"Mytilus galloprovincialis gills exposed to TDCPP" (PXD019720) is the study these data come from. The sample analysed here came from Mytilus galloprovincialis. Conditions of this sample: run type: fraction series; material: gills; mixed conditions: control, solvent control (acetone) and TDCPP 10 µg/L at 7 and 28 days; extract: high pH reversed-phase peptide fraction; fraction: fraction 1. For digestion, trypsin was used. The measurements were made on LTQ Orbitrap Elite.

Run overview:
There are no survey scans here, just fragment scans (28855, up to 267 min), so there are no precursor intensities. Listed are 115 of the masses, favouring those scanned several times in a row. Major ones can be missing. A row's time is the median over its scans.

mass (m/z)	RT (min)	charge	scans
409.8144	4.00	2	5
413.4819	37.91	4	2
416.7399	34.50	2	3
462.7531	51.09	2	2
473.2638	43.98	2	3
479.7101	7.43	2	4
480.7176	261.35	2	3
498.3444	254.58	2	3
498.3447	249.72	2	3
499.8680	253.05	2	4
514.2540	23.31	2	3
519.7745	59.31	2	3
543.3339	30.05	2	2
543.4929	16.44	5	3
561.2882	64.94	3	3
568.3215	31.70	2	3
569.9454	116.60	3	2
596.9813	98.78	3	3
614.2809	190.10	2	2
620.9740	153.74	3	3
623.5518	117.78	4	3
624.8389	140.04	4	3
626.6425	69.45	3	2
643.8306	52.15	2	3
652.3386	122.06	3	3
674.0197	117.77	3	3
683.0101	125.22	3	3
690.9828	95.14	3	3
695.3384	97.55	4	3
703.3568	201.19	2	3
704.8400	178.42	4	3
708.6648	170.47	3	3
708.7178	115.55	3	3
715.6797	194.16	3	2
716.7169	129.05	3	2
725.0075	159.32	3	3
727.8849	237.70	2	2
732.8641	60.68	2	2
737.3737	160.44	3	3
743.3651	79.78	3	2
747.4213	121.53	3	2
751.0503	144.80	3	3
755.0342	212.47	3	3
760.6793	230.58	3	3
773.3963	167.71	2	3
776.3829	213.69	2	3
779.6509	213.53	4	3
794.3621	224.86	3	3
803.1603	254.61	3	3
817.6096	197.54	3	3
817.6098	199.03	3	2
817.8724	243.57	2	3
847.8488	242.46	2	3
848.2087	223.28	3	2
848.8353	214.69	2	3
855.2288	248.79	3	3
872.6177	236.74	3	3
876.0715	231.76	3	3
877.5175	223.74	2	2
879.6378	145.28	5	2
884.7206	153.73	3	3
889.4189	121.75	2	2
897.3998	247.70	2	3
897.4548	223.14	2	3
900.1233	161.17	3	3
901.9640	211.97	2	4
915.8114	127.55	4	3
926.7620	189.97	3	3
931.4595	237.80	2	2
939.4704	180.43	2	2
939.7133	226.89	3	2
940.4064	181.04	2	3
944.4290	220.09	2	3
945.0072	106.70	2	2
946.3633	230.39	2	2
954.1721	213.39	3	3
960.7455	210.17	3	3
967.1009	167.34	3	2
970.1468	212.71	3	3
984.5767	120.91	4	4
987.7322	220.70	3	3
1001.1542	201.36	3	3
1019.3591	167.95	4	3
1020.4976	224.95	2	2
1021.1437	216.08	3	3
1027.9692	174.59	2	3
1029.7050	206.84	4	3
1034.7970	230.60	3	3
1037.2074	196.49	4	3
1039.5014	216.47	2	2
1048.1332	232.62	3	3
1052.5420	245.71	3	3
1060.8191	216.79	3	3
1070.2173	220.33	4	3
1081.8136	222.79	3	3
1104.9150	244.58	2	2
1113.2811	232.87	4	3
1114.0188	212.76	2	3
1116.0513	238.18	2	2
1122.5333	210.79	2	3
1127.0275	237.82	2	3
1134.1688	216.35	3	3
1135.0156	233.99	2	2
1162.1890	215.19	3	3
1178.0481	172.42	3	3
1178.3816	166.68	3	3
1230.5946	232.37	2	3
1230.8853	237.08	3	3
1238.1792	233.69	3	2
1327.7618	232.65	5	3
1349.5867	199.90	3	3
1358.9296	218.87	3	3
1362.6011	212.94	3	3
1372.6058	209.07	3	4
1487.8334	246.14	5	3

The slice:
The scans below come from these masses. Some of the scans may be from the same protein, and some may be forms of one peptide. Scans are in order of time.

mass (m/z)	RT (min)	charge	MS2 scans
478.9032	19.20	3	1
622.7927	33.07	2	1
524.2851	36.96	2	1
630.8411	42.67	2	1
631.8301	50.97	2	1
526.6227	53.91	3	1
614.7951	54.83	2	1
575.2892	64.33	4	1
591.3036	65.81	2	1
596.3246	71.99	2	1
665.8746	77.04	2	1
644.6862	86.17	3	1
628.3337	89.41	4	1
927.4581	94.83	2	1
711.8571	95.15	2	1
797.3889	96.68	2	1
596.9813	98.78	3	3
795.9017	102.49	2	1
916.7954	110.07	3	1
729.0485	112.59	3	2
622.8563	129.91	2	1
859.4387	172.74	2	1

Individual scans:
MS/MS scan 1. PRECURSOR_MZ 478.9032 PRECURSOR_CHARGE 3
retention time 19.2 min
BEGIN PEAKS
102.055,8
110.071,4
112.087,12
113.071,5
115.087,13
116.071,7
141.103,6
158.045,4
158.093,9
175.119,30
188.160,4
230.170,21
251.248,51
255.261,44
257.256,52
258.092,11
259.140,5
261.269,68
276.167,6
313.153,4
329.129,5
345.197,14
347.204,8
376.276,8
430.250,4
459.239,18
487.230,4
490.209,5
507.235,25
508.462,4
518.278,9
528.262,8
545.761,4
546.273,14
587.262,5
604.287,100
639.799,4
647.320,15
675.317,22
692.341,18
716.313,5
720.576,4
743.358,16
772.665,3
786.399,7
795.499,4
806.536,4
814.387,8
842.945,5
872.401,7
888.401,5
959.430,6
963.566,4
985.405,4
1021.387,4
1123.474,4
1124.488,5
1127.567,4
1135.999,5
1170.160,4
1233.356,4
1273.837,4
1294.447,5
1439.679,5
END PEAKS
Peak identities: 102.055 imm(E), 112.087 imm(R-NH3), 158.093 y(1)-NH3, 175.119 y(1), 230.170 intact tag, 258.092 int(PC[Carbamidomethyl]), 259.140 y(2)-NH3, 276.167 y(2), 329.129 int(PC[Carbamidomethyl]A), 345.197 b(1), 347.204 y(3), 459.239 b(2), 487.230 int(NSER), 490.209 y(4)-NH3, 507.235 y(4), 518.278 a(3), 528.262 b(3)-H2O, 545.761 y(9)²⁺, 546.273 b(3), 587.262 y(5)-NH3, 604.287 y(5), 647.320 a(4), 675.317 b(4), 743.358 y(6)-NH3, 814.387 b(5)-NH3, 872.401 y(7)-NH3, 959.430 y(8)-NH3
Rank 1: [TMT6plex]-DNSERPC[Carbamidomethyl]ATR
Confidence: 99%
From: Uncharacterized protein (MGAL_10B067178, A0A8B6BNE8)

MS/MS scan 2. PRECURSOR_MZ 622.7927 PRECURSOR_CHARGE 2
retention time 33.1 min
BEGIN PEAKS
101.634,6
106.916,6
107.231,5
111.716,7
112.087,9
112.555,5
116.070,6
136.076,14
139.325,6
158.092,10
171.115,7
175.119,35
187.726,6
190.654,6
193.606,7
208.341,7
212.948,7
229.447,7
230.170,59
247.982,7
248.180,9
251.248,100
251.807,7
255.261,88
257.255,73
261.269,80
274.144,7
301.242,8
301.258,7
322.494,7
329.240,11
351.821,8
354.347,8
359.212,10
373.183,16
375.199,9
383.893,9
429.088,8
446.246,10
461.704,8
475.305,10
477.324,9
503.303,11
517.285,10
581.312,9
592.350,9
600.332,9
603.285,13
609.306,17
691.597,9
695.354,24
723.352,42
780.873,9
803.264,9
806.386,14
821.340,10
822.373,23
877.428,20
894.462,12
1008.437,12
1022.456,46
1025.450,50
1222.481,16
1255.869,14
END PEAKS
Peak identities: 112.087 imm(R-NH3), 136.076 imm(Y), 158.092 y(1)-NH3, 175.119 y(1), 230.170 intact tag, 359.212 b(1), 375.199 y(3), 446.246 b(2), 581.312 a(3), 609.306 b(3), 695.354 a(4), 723.352 b(4), 806.386 b(5)-CH4SO, 822.373 y(7)-CH4SO, 877.428 b(6)-CH4SO
Rank 1: [TMT6plex]-ESYNM[Oxidation]AER
Confidence: 90%
From: Myosin heavy chain (MHC, Q9U0S7)

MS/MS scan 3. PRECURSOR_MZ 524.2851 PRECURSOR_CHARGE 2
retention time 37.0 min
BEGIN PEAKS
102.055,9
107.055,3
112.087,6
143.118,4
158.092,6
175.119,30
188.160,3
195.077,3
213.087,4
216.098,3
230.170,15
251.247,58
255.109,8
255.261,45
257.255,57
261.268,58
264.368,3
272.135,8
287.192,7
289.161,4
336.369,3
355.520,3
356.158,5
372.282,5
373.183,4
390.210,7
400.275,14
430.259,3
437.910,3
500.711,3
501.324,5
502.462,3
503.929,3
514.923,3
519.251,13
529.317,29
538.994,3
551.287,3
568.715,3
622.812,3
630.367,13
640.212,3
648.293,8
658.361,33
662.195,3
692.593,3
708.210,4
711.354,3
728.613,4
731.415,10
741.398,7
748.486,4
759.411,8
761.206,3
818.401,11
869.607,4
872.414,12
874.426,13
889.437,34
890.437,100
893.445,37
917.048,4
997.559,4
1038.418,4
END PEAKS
Peak identities: 102.055 imm(E), 112.087 imm(R-NH3), 158.092 y(1)-NH3, 175.119 y(1), 230.170 intact tag, 272.135 y(2)-NH3, 287.192 b(1), 289.161 y(2), 372.282 a(2), 373.183 y(3)-NH3, 390.210 y(3), 400.275 b(2), 501.324 a(3), 519.251 y(4), 529.317 b(3), 630.367 a(4), 648.293 y(5), 658.361 b(4), 731.415 a(5), 741.398 b(5)-H2O, 759.411 b(5)
Rank 1: [TMT6plex]-GLEETNR
Confidence: 99%
From: Myosin heavy chain (MHC, Q9U0S7)

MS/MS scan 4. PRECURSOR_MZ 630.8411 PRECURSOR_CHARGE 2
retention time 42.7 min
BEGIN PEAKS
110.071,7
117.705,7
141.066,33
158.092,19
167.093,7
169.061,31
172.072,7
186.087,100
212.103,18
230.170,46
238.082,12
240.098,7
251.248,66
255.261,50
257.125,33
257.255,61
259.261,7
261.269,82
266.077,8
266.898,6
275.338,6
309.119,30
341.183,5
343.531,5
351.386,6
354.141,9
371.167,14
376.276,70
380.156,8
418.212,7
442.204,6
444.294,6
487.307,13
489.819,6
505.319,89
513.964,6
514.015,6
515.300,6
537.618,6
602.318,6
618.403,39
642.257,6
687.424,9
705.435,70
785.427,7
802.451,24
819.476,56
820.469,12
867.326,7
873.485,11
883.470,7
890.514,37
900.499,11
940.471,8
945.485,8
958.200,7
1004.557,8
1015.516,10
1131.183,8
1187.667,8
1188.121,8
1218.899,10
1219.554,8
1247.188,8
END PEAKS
Peak identities: 158.092 a(2), 169.061 b(2)-NH3, 186.087 b(2), 230.170 intact tag, 240.098 b(3)-NH3, 257.125 b(3), 354.141 b(4)-NH3, 371.167 b(4), 376.276 y(1), 442.204 b(5), 487.307 y(2)-H2O, 505.319 y(2), 618.403 y(3), 687.424 y(4)-H2O, 705.435 y(4), 802.451 y(5)-NH3, 819.476 y(5), 873.485 y(6)-NH3, 890.514 y(6), 1004.557 y(7)
Rank 1: ANANANSLEK[TMT6plex]
Confidence: 99%
From: Myosin heavy chain (MHC, Q9U0S7)

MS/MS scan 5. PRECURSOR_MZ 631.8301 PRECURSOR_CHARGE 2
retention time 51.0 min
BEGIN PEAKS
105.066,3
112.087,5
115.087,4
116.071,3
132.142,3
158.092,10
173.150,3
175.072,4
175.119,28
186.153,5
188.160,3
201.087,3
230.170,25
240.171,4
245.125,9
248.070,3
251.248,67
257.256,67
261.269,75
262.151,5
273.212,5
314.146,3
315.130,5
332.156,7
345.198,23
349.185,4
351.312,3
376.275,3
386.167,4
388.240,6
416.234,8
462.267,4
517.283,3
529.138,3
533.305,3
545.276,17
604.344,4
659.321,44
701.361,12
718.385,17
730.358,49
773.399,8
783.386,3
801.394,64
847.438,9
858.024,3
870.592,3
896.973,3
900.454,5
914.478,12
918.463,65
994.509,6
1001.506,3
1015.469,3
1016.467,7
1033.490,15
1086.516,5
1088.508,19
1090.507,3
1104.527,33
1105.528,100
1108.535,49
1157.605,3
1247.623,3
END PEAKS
Peak identities: 112.087 imm(R-NH3), 158.092 y(1)-NH3, 175.072 int(SS), 175.119 y(1), 201.087 int(AE), 230.170 intact tag, 245.125 y(2)-NH3, 262.151 y(2), 315.130 int(AEN), 332.156 y(3)-NH3, 345.198 b(1), 349.185 y(3), 386.167 int(AENA), 388.240 a(2), 416.234 b(2), 462.267 y(4), 517.283 a(3), 533.305 y(5), 545.276 b(3), 604.344 y(6), 659.321 b(4), 701.361 y(7)-NH3, 718.385 y(7), 730.358 b(5), 773.399 a(6), 783.386 b(6)-H2O, 801.394 b(6), 900.454 y(9)-H2O, 914.478 b(7), 918.463 y(9), 1001.506 b(8)
Rank 1: [TMT6plex]-DAENAALSSR
Confidence: 99%
From: Myosin heavy chain (MHC, Q9U0S7)

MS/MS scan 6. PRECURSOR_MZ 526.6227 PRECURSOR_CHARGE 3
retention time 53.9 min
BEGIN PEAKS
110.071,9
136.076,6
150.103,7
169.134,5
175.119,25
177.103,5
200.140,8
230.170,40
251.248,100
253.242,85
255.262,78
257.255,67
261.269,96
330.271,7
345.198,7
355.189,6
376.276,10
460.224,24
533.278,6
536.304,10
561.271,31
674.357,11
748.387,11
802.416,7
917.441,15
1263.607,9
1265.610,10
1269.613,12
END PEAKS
Peak identities: 175.119 y(1), 230.170 intact tag, 345.198 b(1), 460.224 b(2), 533.278 a(3), 561.271 b(3), 674.357 b(4), 802.416 b(5), 917.441 b(6)
Rank 1: [TMT6plex]-DDTIQDK[TMT6plex]ER
Confidence: 99%
From: EML-like second beta-propeller domain-containing protein (MGAL_10B092170B, A0A8B6GWZ7)

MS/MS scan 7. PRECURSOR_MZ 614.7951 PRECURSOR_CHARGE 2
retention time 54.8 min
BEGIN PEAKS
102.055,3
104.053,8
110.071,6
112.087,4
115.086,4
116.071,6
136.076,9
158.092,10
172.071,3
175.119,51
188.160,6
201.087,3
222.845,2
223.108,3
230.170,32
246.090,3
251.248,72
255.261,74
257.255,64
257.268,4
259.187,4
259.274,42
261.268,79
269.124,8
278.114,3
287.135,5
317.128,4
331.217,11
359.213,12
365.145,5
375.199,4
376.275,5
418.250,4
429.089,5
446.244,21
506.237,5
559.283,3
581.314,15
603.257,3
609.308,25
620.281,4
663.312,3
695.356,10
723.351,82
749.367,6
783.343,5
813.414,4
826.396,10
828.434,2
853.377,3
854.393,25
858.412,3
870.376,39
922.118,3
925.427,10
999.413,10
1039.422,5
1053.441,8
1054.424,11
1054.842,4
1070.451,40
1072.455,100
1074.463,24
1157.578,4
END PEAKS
Compared with scan 2, this peptide measures about 16.00 Da lighter. Shared peaks include that scan's b(1), b(2), b(3), b(4), y(1) and y(3).
Peak identities: 102.055 imm(E), 104.053 imm(M), 112.087 imm(R-NH3), 136.076 imm(Y), 158.092 y(1)-NH3, 175.119 y(1), 230.170 intact tag, 287.135 y(2)-NH3, 317.128 int(NMA), 331.217 a(1), 359.213 b(1), 365.145 int(SYN), 375.199 y(3), 418.250 a(2), 446.244 b(2), 506.237 y(4), 581.314 a(3), 603.257 y(5)-NH3, 609.308 b(3), 620.281 y(5), 695.356 a(4), 723.351 b(4), 783.343 y(6), 826.396 a(5), 854.393 b(5), 870.376 y(7), 925.427 b(6)
Rank 1: [TMT6plex]-ESYNMAER
Confidence: 99%
From: Myosin heavy chain (MHC, Q9U0S7)

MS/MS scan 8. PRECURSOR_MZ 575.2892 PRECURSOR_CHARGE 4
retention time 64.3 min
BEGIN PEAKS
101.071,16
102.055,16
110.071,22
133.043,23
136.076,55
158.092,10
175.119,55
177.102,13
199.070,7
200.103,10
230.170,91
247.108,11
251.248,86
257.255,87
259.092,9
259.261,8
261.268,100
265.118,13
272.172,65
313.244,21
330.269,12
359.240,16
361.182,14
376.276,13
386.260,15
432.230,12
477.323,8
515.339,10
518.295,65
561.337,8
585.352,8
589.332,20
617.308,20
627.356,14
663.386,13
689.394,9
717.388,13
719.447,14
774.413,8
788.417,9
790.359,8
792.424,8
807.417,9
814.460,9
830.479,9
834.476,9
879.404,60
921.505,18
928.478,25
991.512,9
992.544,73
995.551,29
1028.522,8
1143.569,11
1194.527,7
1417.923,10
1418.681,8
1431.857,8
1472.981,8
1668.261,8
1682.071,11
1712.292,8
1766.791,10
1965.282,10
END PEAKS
Peak identities: 101.071 imm(Q), 102.055 imm(E), 133.043 a(1), 136.076 imm(Y), 158.092 y(1)-NH3, 175.119 y(1), 230.170 intact tag, 515.339 y(4), 518.295 b(2), 561.337 a(3), 589.332 b(3), 627.356 y(5)-NH3, 689.394 a(4), 717.388 b(4), 830.479 y(7), 928.478 y(8)-NH3, 1143.569 y(10)-NH3, 1418.681 y(12)
Rank 1: C[Carbamidomethyl]K[TMT6plex]AQYEESQDSVEALRR
Confidence: 90%
From: Myosin heavy chain (MHC, Q9U0S7)

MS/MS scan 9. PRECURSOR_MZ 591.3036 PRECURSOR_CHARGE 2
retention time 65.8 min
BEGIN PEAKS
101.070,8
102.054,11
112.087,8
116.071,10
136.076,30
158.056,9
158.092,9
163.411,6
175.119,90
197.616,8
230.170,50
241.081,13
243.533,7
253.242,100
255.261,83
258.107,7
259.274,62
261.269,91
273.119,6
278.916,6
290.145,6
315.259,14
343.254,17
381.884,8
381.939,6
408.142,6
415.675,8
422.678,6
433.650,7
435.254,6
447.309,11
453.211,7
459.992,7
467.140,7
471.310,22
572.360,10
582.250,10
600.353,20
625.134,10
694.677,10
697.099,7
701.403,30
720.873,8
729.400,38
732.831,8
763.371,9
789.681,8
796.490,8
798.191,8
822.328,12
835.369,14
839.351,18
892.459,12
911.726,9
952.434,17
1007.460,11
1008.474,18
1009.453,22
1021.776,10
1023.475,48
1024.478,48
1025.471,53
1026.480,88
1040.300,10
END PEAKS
Peak identities: 101.070 imm(Q), 102.054 imm(E), 112.087 imm(R-NH3), 136.076 imm(Y), 158.092 y(1)-NH3, 175.119 y(1), 230.170 intact tag, 273.119 y(2)-NH3, 290.145 y(2), 315.259 a(1), 343.254 b(1), 408.142 int(EYD), 453.211 y(3), 471.310 b(2), 572.360 a(3), 582.250 y(4), 600.353 b(3), 701.403 a(4), 729.400 b(4), 822.328 y(6)-NH3, 839.351 y(6), 892.459 b(5)
Rank 1: [TMT6plex]-LQEEYDR
Confidence: 99%
From: EML-like second beta-propeller domain-containing protein (MGAL_10B092170B, A0A8B6GWZ7)

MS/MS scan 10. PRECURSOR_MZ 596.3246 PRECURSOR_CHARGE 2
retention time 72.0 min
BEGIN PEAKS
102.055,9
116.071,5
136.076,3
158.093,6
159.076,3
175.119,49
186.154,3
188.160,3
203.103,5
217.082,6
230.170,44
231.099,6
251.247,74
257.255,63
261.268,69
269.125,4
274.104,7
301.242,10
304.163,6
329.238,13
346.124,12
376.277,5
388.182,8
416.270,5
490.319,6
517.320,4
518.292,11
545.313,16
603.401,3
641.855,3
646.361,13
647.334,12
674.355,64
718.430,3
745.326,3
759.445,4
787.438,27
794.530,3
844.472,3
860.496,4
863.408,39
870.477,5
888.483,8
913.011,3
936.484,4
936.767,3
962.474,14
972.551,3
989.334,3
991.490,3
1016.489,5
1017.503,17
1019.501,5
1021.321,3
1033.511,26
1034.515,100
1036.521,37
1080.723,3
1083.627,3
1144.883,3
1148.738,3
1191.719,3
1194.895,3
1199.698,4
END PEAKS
Peak identities: 102.055 imm(E), 158.093 y(1)-NH3, 175.119 y(1), 230.170 intact tag, 301.242 a(1), 304.163 y(2), 329.238 b(1), 346.124 int(SEE), 388.182 y(3)-NH3, 416.270 b(2), 517.320 a(3), 518.292 y(4), 545.313 b(3), 646.361 a(4), 647.334 y(5), 674.355 b(4), 759.445 a(5), 787.438 b(5), 860.496 a(6), 863.408 y(7), 870.477 b(6)-H2O, 888.483 b(6)
Rank 1: [TMT6plex]-VSEELTER
Confidence: 99%
From: Prohibitin (MGAL_10B041228, A0A8B6G5S6)

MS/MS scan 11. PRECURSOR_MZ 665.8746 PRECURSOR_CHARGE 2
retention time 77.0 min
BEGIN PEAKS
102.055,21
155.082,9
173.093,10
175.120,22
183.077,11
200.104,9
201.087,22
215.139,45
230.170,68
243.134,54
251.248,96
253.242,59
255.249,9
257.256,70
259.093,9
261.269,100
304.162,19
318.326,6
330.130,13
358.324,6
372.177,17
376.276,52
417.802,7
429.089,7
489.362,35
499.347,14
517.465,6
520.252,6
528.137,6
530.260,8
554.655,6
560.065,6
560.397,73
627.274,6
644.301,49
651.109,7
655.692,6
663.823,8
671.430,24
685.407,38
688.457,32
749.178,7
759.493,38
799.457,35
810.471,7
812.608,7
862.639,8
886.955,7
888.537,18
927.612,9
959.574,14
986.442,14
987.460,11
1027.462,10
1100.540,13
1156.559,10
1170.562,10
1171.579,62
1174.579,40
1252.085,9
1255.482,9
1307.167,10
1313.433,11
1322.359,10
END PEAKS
Peak identities: 102.055 imm(E), 215.139 a(2), 230.170 intact tag, 243.134 b(2), 330.130 int(EEA), 372.177 b(3), 376.276 y(1), 489.362 y(2), 560.397 y(3), 671.430 y(4)-NH3, 688.457 y(4), 759.493 y(5), 888.537 y(6), 959.574 y(7)
Rank 1: LEEAEAQALK[TMT6plex]
Confidence: 99%
From: Myosin heavy chain (MHC, Q9U0S7)

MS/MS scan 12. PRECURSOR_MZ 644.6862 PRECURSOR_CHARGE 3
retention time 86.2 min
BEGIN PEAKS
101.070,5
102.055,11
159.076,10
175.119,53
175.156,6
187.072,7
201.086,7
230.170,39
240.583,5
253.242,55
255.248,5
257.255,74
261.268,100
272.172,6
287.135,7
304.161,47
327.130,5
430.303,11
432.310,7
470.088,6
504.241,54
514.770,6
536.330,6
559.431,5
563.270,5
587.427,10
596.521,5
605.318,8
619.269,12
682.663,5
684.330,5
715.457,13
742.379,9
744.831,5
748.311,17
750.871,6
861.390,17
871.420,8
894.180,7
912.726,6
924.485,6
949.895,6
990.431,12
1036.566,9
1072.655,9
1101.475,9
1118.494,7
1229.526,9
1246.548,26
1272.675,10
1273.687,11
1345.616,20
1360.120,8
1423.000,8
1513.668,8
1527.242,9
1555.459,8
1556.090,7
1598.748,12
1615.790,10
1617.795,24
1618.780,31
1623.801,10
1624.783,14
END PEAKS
Peak identities: 101.070 imm(Q), 102.055 imm(E), 175.119 y(1), 230.170 intact tag, 287.135 y(2)-NH3, 304.161 y(2), 504.241 y(4), 536.330 b(5)²⁺, 559.431 a(1), 587.427 b(1), 619.269 y(5), 748.311 y(6), 861.390 y(7), 990.431 y(8), 1101.475 y(9)-NH3, 1118.494 y(9), 1229.526 y(10)-NH3, 1246.548 y(10), 1345.616 y(11)
Rank 1: [TMT6plex]-K[TMT6plex]VQQELEDAEER
Confidence: 99%
From: Myosin heavy chain (MHC, Q9U0S7)

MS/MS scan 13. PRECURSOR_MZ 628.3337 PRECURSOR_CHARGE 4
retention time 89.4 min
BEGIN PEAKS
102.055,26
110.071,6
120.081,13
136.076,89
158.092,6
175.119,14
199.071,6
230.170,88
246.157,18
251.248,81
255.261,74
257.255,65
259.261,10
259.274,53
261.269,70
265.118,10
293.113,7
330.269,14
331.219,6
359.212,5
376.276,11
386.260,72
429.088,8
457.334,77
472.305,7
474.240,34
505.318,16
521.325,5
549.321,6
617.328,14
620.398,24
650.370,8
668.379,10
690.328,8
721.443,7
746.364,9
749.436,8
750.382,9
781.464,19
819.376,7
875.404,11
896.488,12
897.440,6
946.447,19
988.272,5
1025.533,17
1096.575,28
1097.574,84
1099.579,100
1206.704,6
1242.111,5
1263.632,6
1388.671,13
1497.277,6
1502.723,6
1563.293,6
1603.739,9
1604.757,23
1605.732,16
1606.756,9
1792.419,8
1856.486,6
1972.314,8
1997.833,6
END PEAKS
Peak identities: 102.055 imm(E), 136.076 imm(Y), 158.092 y(1)-NH3, 175.119 y(1), 230.170 intact tag, 246.157 y(2), 457.334 b(2), 617.328 y(5), 620.398 b(3), 650.370 int(K[TMT6plex]YE), 721.443 a(4), 746.364 y(6), 749.436 b(4), 875.404 y(7), 946.447 y(8)
Rank 1: VK[TMT6plex]YESEGANK[TMT6plex]AEELEEAR
Confidence: 99%
From: Myosin heavy chain (MHC, Q9U0S7)

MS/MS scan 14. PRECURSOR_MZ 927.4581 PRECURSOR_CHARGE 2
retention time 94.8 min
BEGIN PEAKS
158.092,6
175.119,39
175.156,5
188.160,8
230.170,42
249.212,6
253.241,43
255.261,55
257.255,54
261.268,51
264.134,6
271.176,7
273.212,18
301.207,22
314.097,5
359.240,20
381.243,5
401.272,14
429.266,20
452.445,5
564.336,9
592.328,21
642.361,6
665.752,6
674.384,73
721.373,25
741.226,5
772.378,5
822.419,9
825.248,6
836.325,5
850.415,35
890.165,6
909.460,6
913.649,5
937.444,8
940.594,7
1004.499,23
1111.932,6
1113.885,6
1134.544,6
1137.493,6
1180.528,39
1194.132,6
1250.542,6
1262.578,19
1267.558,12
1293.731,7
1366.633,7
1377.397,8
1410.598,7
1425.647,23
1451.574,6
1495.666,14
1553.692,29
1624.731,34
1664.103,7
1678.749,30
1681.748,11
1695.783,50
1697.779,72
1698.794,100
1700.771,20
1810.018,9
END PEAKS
Peak identities: 158.092 y(1)-NH3, 175.119 y(1), 230.170 intact tag, 271.176 y(2)-NH3, 273.212 a(1), 301.207 b(1), 359.240 y(3), 401.272 a(2), 429.266 b(2), 564.336 a(3), 592.328 b(3), 674.384 y(6), 721.373 b(4), 772.378 y(7)-NH3, 822.419 a(5), 850.415 b(5), 937.444 b(6), 1004.499 y(9), 1180.528 b(8), 1250.542 b(9)-NH3, 1262.578 y(11), 1267.558 b(9), 1366.633 b(10), 1425.647 y(12), 1495.666 b(11), 1553.692 y(13)
Rank 1: [TMT6plex]-AQYEESQDSVEALR
Confidence: 99%
From: Myosin heavy chain (MHC, Q9U0S7)

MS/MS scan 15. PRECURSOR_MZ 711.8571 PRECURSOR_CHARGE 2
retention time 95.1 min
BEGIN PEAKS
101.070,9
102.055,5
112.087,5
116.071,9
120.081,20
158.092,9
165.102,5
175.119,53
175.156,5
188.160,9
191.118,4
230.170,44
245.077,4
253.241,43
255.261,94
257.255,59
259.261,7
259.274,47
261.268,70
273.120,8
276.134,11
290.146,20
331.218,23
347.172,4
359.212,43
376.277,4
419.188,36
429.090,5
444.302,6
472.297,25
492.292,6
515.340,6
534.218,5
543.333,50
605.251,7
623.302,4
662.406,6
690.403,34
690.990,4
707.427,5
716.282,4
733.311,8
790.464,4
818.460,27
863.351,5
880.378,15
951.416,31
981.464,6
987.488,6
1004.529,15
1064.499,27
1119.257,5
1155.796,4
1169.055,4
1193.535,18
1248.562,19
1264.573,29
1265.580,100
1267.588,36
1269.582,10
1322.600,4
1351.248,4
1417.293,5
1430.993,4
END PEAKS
Peak identities: 101.070 imm(Q), 102.055 imm(E), 112.087 imm(R-NH3), 120.081 imm(F), 158.092 y(1)-NH3, 175.119 y(1), 230.170 intact tag, 245.077 int(DE), 273.120 y(2)-NH3, 276.134 int(FQ), 290.146 y(2), 331.218 a(1), 347.172 int(AFQ), 359.212 b(1), 419.188 y(3), 444.302 a(2), 472.297 b(2), 515.340 a(3), 534.218 y(4), 543.333 b(3), 605.251 y(5), 662.406 a(4), 690.403 b(4), 716.282 y(6)-NH3, 733.311 y(6), 790.464 a(5), 818.460 b(5), 863.351 y(7)-NH3, 880.378 y(7), 951.416 y(8), 1004.529 b(7), 1064.499 y(9)
Rank 1: [TMT6plex]-EIAFQADEDR
Confidence: 99%
From: Myosin heavy chain (MHC, Q9U0S7)

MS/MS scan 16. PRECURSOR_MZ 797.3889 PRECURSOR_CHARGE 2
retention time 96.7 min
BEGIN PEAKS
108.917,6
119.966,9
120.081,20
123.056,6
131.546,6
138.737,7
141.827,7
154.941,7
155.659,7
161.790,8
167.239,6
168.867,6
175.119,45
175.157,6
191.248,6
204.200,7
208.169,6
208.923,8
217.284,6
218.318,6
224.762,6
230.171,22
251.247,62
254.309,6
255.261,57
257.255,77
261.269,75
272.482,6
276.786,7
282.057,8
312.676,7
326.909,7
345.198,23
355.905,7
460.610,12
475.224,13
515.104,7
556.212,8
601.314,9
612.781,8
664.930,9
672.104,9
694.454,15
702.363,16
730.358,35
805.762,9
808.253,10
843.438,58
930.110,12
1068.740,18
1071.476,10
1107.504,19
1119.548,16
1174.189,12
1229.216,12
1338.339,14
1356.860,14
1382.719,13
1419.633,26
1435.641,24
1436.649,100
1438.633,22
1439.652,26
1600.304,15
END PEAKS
Peak identities: 120.081 imm(F), 175.119 y(1), 230.171 intact tag, 475.224 y(4), 601.314 b(4), 702.363 a(5), 730.358 b(5), 843.438 b(6), 1107.504 y(9), 1119.548 b(8)
Rank 1: [TMT6plex]-GAENELFEANDR
Confidence: 85%
Next best: other (prob. 15%)
From: Myosin heavy chain (MHC, Q9U0S7)

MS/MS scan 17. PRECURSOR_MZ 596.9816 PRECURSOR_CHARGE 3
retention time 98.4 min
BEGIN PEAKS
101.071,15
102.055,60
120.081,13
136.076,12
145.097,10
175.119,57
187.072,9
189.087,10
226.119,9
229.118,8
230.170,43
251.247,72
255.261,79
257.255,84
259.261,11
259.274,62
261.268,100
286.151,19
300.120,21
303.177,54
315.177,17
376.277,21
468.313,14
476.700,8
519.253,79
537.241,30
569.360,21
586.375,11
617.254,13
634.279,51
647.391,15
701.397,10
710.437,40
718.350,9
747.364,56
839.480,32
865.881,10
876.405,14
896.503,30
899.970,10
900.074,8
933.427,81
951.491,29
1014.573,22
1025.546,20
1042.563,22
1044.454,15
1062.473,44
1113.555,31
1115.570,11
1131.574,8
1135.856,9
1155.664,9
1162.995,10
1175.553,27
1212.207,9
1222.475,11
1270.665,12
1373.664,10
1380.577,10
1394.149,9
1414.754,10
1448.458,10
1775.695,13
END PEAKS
Peak identities: 101.071 imm(Q), 102.055 imm(E), 175.119 y(1), 187.072 int(EG), 229.118 int(LD), 230.170 intact tag, 286.151 y(2)-NH3, 303.177 y(2), 468.313 b(2)-NH3, 519.253 y(4), 617.254 y(5)-NH3, 634.279 y(5), 710.437 b(4)-NH3, 747.364 y(6), 839.480 b(5)-NH3, 876.405 y(7), 896.503 b(6)-NH3, 933.427 y(8), 1014.573 a(7), 1025.546 b(7)-NH3, 1042.563 b(7), 1044.454 y(9)-H2O, 1062.473 y(9), 1155.664 b(8), 1175.553 y(10)
Rank 1: [TMT6plex]-VRELEGELDSEQR
Confidence: 99%
From: Myosin heavy chain (MHC, Q9U0S7)

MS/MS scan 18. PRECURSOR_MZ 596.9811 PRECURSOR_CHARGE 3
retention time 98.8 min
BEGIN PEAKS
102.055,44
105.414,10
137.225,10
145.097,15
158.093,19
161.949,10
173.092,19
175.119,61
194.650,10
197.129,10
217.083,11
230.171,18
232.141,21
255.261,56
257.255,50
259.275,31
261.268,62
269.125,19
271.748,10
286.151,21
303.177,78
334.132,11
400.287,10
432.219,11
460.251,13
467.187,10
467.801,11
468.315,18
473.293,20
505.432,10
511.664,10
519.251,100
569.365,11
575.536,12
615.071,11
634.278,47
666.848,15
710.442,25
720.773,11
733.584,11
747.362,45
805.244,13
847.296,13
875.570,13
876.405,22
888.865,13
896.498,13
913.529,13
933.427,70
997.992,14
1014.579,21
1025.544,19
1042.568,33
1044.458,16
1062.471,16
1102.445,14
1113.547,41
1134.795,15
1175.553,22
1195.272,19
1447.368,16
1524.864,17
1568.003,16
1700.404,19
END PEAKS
The same precursor as scan 17 and at about the same time. The peaks in common include scan 17's y(2), y(4), y(5), y(6), y(7), y(8), y(9) and y(10).
Peak identities: 102.055 imm(E), 158.093 y(1)-NH3, 175.119 y(1), 217.083 int(SE), 230.171 intact tag, 286.151 y(2)-NH3, 303.177 y(2), 432.219 y(3), 468.315 b(2)-NH3, 519.251 y(4), 634.278 y(5), 710.442 b(4)-NH3, 747.362 y(6), 876.405 y(7), 896.498 b(6)-NH3, 913.529 b(6), 933.427 y(8), 1014.579 a(7), 1025.544 b(7)-NH3, 1042.568 b(7), 1044.458 y(9)-H2O, 1062.471 y(9), 1175.553 y(10)
Rank 1: [TMT6plex]-VRELEGELDSEQR
Confidence: 99%
From: Myosin heavy chain (MHC, Q9U0S7)

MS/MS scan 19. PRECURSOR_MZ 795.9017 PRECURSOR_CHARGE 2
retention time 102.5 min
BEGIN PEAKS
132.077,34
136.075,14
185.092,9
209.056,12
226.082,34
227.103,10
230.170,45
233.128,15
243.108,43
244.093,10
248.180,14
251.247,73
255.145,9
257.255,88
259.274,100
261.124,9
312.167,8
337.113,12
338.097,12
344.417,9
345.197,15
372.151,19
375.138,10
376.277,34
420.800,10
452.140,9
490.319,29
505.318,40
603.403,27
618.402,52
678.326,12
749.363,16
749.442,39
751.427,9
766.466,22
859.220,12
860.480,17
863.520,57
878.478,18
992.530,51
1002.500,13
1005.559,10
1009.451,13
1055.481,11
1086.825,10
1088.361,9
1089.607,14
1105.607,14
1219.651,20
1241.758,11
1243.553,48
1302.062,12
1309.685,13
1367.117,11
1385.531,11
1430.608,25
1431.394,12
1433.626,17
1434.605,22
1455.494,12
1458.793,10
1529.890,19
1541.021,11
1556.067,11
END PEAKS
Peak identities: 226.082 b(2)-NH3, 230.170 intact tag, 243.108 b(2), 372.151 b(3), 376.277 y(1), 505.318 y(2), 618.402 y(3), 749.442 y(4), 860.480 y(5)-H2O, 878.478 y(5), 992.530 y(6), 1105.607 y(7), 1219.651 y(8)
Rank 1: NQENLNEMIEK[TMT6plex]
Confidence: 99%
From: Myosin heavy chain (MHC, Q9U0S7)

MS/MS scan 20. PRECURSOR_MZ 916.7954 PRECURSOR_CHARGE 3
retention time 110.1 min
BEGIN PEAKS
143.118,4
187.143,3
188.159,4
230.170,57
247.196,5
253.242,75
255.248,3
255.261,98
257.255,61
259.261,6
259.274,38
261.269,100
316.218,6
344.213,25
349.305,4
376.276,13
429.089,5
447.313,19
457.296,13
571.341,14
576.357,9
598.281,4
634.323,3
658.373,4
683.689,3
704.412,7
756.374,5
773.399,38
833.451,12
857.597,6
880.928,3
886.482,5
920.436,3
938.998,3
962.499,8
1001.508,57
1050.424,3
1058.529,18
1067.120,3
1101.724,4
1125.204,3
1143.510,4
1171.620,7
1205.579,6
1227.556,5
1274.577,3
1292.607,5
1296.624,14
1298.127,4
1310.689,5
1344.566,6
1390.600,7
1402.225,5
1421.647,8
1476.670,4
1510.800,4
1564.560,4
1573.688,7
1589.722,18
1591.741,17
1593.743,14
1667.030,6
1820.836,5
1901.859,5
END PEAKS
Peak identities: 230.170 intact tag, 316.218 a(1), 344.213 b(1), 376.276 y(1), 447.313 y(2), 457.296 b(2), 571.341 b(3), 576.357 y(3), 658.373 b(4), 704.412 y(4), 756.374 b(5)-NH3, 773.399 b(5), 833.451 y(5), 886.482 b(6), 962.499 y(6), 1001.508 b(7), 1058.529 b(8), 1171.620 b(9), 1205.579 y(8), 1292.607 y(9), 1310.689 b(10)-NH3, 1421.647 y(10)
Rank 1: [TMT6plex]-NLNSDLDGLRESNEEEQEAK[TMT6plex]
Confidence: 99%
From: Myosin heavy chain (MHC, Q9U0S7)

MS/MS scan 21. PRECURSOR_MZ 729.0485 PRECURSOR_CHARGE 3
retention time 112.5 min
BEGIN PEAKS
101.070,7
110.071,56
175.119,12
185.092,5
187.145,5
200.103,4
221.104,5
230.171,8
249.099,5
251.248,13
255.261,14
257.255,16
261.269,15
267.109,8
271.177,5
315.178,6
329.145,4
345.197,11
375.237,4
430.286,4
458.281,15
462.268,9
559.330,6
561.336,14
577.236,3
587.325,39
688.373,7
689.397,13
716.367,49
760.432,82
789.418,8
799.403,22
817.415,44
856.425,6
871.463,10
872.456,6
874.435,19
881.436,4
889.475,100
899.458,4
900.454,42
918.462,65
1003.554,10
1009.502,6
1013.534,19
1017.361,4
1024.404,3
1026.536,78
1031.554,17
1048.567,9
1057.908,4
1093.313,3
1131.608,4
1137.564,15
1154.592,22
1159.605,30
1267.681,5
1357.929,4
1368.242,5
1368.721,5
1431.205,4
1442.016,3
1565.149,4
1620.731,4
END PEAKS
Peak identities: 101.070 imm(Q), 110.071 imm(H), 175.119 y(1), 200.103 int(AQ), 230.171 intact tag, 249.099 int(HE-H2O), 267.109 int(HE), 271.177 y(2)-NH3, 329.145 int(EAQ), 345.197 b(1), 375.237 y(3), 430.286 a(2), 458.281 b(2), 462.268 y(4), 559.330 a(3), 561.336 y(5), 587.325 b(3), 688.373 a(4), 689.397 y(6), 716.367 b(4), 760.432 y(7), 789.418 a(5), 799.403 b(5)-H2O, 817.415 b(5), 871.463 y(8)-H2O, 872.456 y(8)-NH3, 889.475 y(8), 900.454 b(6)-H2O, 918.462 b(6), 1003.554 a(7), 1009.502 y(9)-NH3, 1013.534 b(7)-H2O, 1026.536 y(9), 1031.554 b(7), 1131.608 a(8), 1137.564 y(10)-NH3, 1154.592 y(10), 1159.605 b(8), 1267.681 y(11), 1368.721 y(12)
Rank 1: [TMT6plex]-DLEETTLQHEAQVSSLR
Confidence: 99%
From: Myosin heavy chain (MHC, Q9U0S7)

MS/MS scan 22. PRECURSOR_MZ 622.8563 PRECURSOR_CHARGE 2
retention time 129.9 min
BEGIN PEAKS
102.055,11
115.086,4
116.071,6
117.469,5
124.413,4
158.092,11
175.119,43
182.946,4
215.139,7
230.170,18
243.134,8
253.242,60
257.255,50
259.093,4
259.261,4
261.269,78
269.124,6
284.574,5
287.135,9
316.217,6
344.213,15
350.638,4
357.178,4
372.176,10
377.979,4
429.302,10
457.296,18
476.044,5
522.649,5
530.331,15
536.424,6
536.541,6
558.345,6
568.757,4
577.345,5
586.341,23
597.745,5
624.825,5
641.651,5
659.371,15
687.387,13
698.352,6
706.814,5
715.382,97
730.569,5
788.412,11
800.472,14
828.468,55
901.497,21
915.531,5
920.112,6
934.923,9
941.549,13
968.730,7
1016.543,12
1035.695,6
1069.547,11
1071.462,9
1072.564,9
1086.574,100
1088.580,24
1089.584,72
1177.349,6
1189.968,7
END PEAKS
Peak identities: 102.055 imm(E), 158.092 y(1)-NH3, 175.119 y(1), 230.170 intact tag, 287.135 y(2)-NH3, 316.217 a(1), 344.213 b(1), 372.176 int(IEE), 429.302 a(2), 457.296 b(2), 530.331 y(4), 558.345 a(3), 586.341 b(3), 659.371 y(5), 687.387 a(4), 698.352 b(4)-NH3, 715.382 b(4), 788.412 y(6), 800.472 a(5), 828.468 b(5), 901.497 y(7), 941.549 b(6)
Rank 1: [TMT6plex]-NIEELIER
Confidence: 99%
From: aldehyde dehydrogenase (NAD(+)) (MGAL_10B044664, A0A8B6CHV9)

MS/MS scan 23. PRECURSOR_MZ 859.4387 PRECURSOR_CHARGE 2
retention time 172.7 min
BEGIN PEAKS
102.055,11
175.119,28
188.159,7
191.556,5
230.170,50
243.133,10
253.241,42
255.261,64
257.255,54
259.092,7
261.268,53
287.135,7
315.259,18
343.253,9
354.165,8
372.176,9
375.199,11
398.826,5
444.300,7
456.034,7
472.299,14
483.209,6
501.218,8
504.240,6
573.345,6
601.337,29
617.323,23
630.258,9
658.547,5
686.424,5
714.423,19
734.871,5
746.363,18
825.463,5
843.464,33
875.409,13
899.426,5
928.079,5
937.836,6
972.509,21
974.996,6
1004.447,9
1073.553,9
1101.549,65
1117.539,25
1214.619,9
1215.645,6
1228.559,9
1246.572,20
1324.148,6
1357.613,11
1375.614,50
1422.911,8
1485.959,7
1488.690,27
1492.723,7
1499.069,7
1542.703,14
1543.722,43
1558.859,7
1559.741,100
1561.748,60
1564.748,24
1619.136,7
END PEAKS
Peak identities: 102.055 imm(E), 175.119 y(1), 230.170 intact tag, 287.135 y(2)-NH3, 315.259 a(1), 343.253 b(1), 354.165 int(EEL-H2O), 372.176 int(EEL), 375.199 y(3), 444.300 a(2), 472.299 b(2), 501.218 int(EELE), 504.240 y(4), 573.345 a(3), 601.337 b(3), 617.323 y(5), 686.424 a(4), 714.423 b(4), 746.363 y(6), 825.463 b(5)-H2O, 843.464 b(5), 875.409 y(7), 972.509 b(6), 1004.447 y(8), 1073.553 a(7), 1101.549 b(7), 1117.539 y(9), 1214.619 b(8), 1228.559 y(10)-H2O, 1246.572 y(10), 1357.613 y(11)-H2O, 1375.614 y(11)
Rank 1: [TMT6plex]-IEELEEELEAER
Confidence: 99%
From: Myosin heavy chain (MHC, Q9U0S7)

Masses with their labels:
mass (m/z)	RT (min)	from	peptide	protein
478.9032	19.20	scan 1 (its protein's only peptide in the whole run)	[TMT6plex]-DNSERPC[Carbamidomethyl]ATR	Uncharacterized protein (A0A8B6BNE8) (rests on one peptide)
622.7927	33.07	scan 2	[TMT6plex]-ESYNM[Oxidation]AER	MHC
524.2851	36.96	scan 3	[TMT6plex]-GLEETNR	MHC
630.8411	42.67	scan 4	ANANANSLEK[TMT6plex]	MHC
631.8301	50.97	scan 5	[TMT6plex]-DAENAALSSR	MHC
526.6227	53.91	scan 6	[TMT6plex]-DDTIQDK[TMT6plex]ER	EML-like second beta-propeller domain-containing protein (A0A8B6GWZ7)
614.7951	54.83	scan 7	[TMT6plex]-ESYNMAER	MHC
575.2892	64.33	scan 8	C[Carbamidomethyl]K[TMT6plex]AQYEESQDSVEALRR	MHC
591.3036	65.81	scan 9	[TMT6plex]-LQEEYDR	EML-like second beta-propeller domain-containing protein (A0A8B6GWZ7)
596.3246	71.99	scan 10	[TMT6plex]-VSEELTER	Prohibitin (A0A8B6G5S6)
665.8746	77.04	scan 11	LEEAEAQALK[TMT6plex]	MHC
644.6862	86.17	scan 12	[TMT6plex]-K[TMT6plex]VQQELEDAEER	MHC
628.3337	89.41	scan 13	VK[TMT6plex]YESEGANK[TMT6plex]AEELEEAR	MHC
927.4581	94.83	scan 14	[TMT6plex]-AQYEESQDSVEALR	MHC
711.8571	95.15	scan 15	[TMT6plex]-EIAFQADEDR	MHC
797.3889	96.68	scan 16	[TMT6plex]-GAENELFEANDR	MHC
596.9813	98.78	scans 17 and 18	[TMT6plex]-VRELEGELDSEQR	MHC
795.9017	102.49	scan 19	NQENLNEMIEK[TMT6plex]	MHC
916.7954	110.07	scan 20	[TMT6plex]-NLNSDLDGLRESNEEEQEAK[TMT6plex]	MHC
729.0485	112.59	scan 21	[TMT6plex]-DLEETTLQHEAQVSSLR	MHC
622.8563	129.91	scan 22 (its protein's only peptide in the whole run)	[TMT6plex]-NIEELIER	aldehyde dehydrogenase (NAD(+)) (A0A8B6CHV9) (rests on one peptide)
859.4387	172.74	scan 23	[TMT6plex]-IEELEEELEAER	MHC

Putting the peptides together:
- Scans 2, 3, 4, 5, 7, 8, 11, 12, 13, 14, 15, 16, 17, 18, 19, 20, 21 and 23: 16 peptides of Myosin heavy chain (MHC, Q9U0S7). These scans cover residues 839-845, 848-857, 879-890, 941-957, 1099-1118, 1137-1154, 1199-1208, 1248-1264, 1433-1440, 1465-1476, 1561-1570, 1583-1595, 1613-1622, 1624-1634 and 1662-1673 of its 1705 residues.
- Scans 6 and 9: 2 peptides of EML-like second beta-propeller domain-containing protein (MGAL_10B092170B, A0A8B6GWZ7). These scans cover residues 841-847 and 985-993 of its 1274 residues.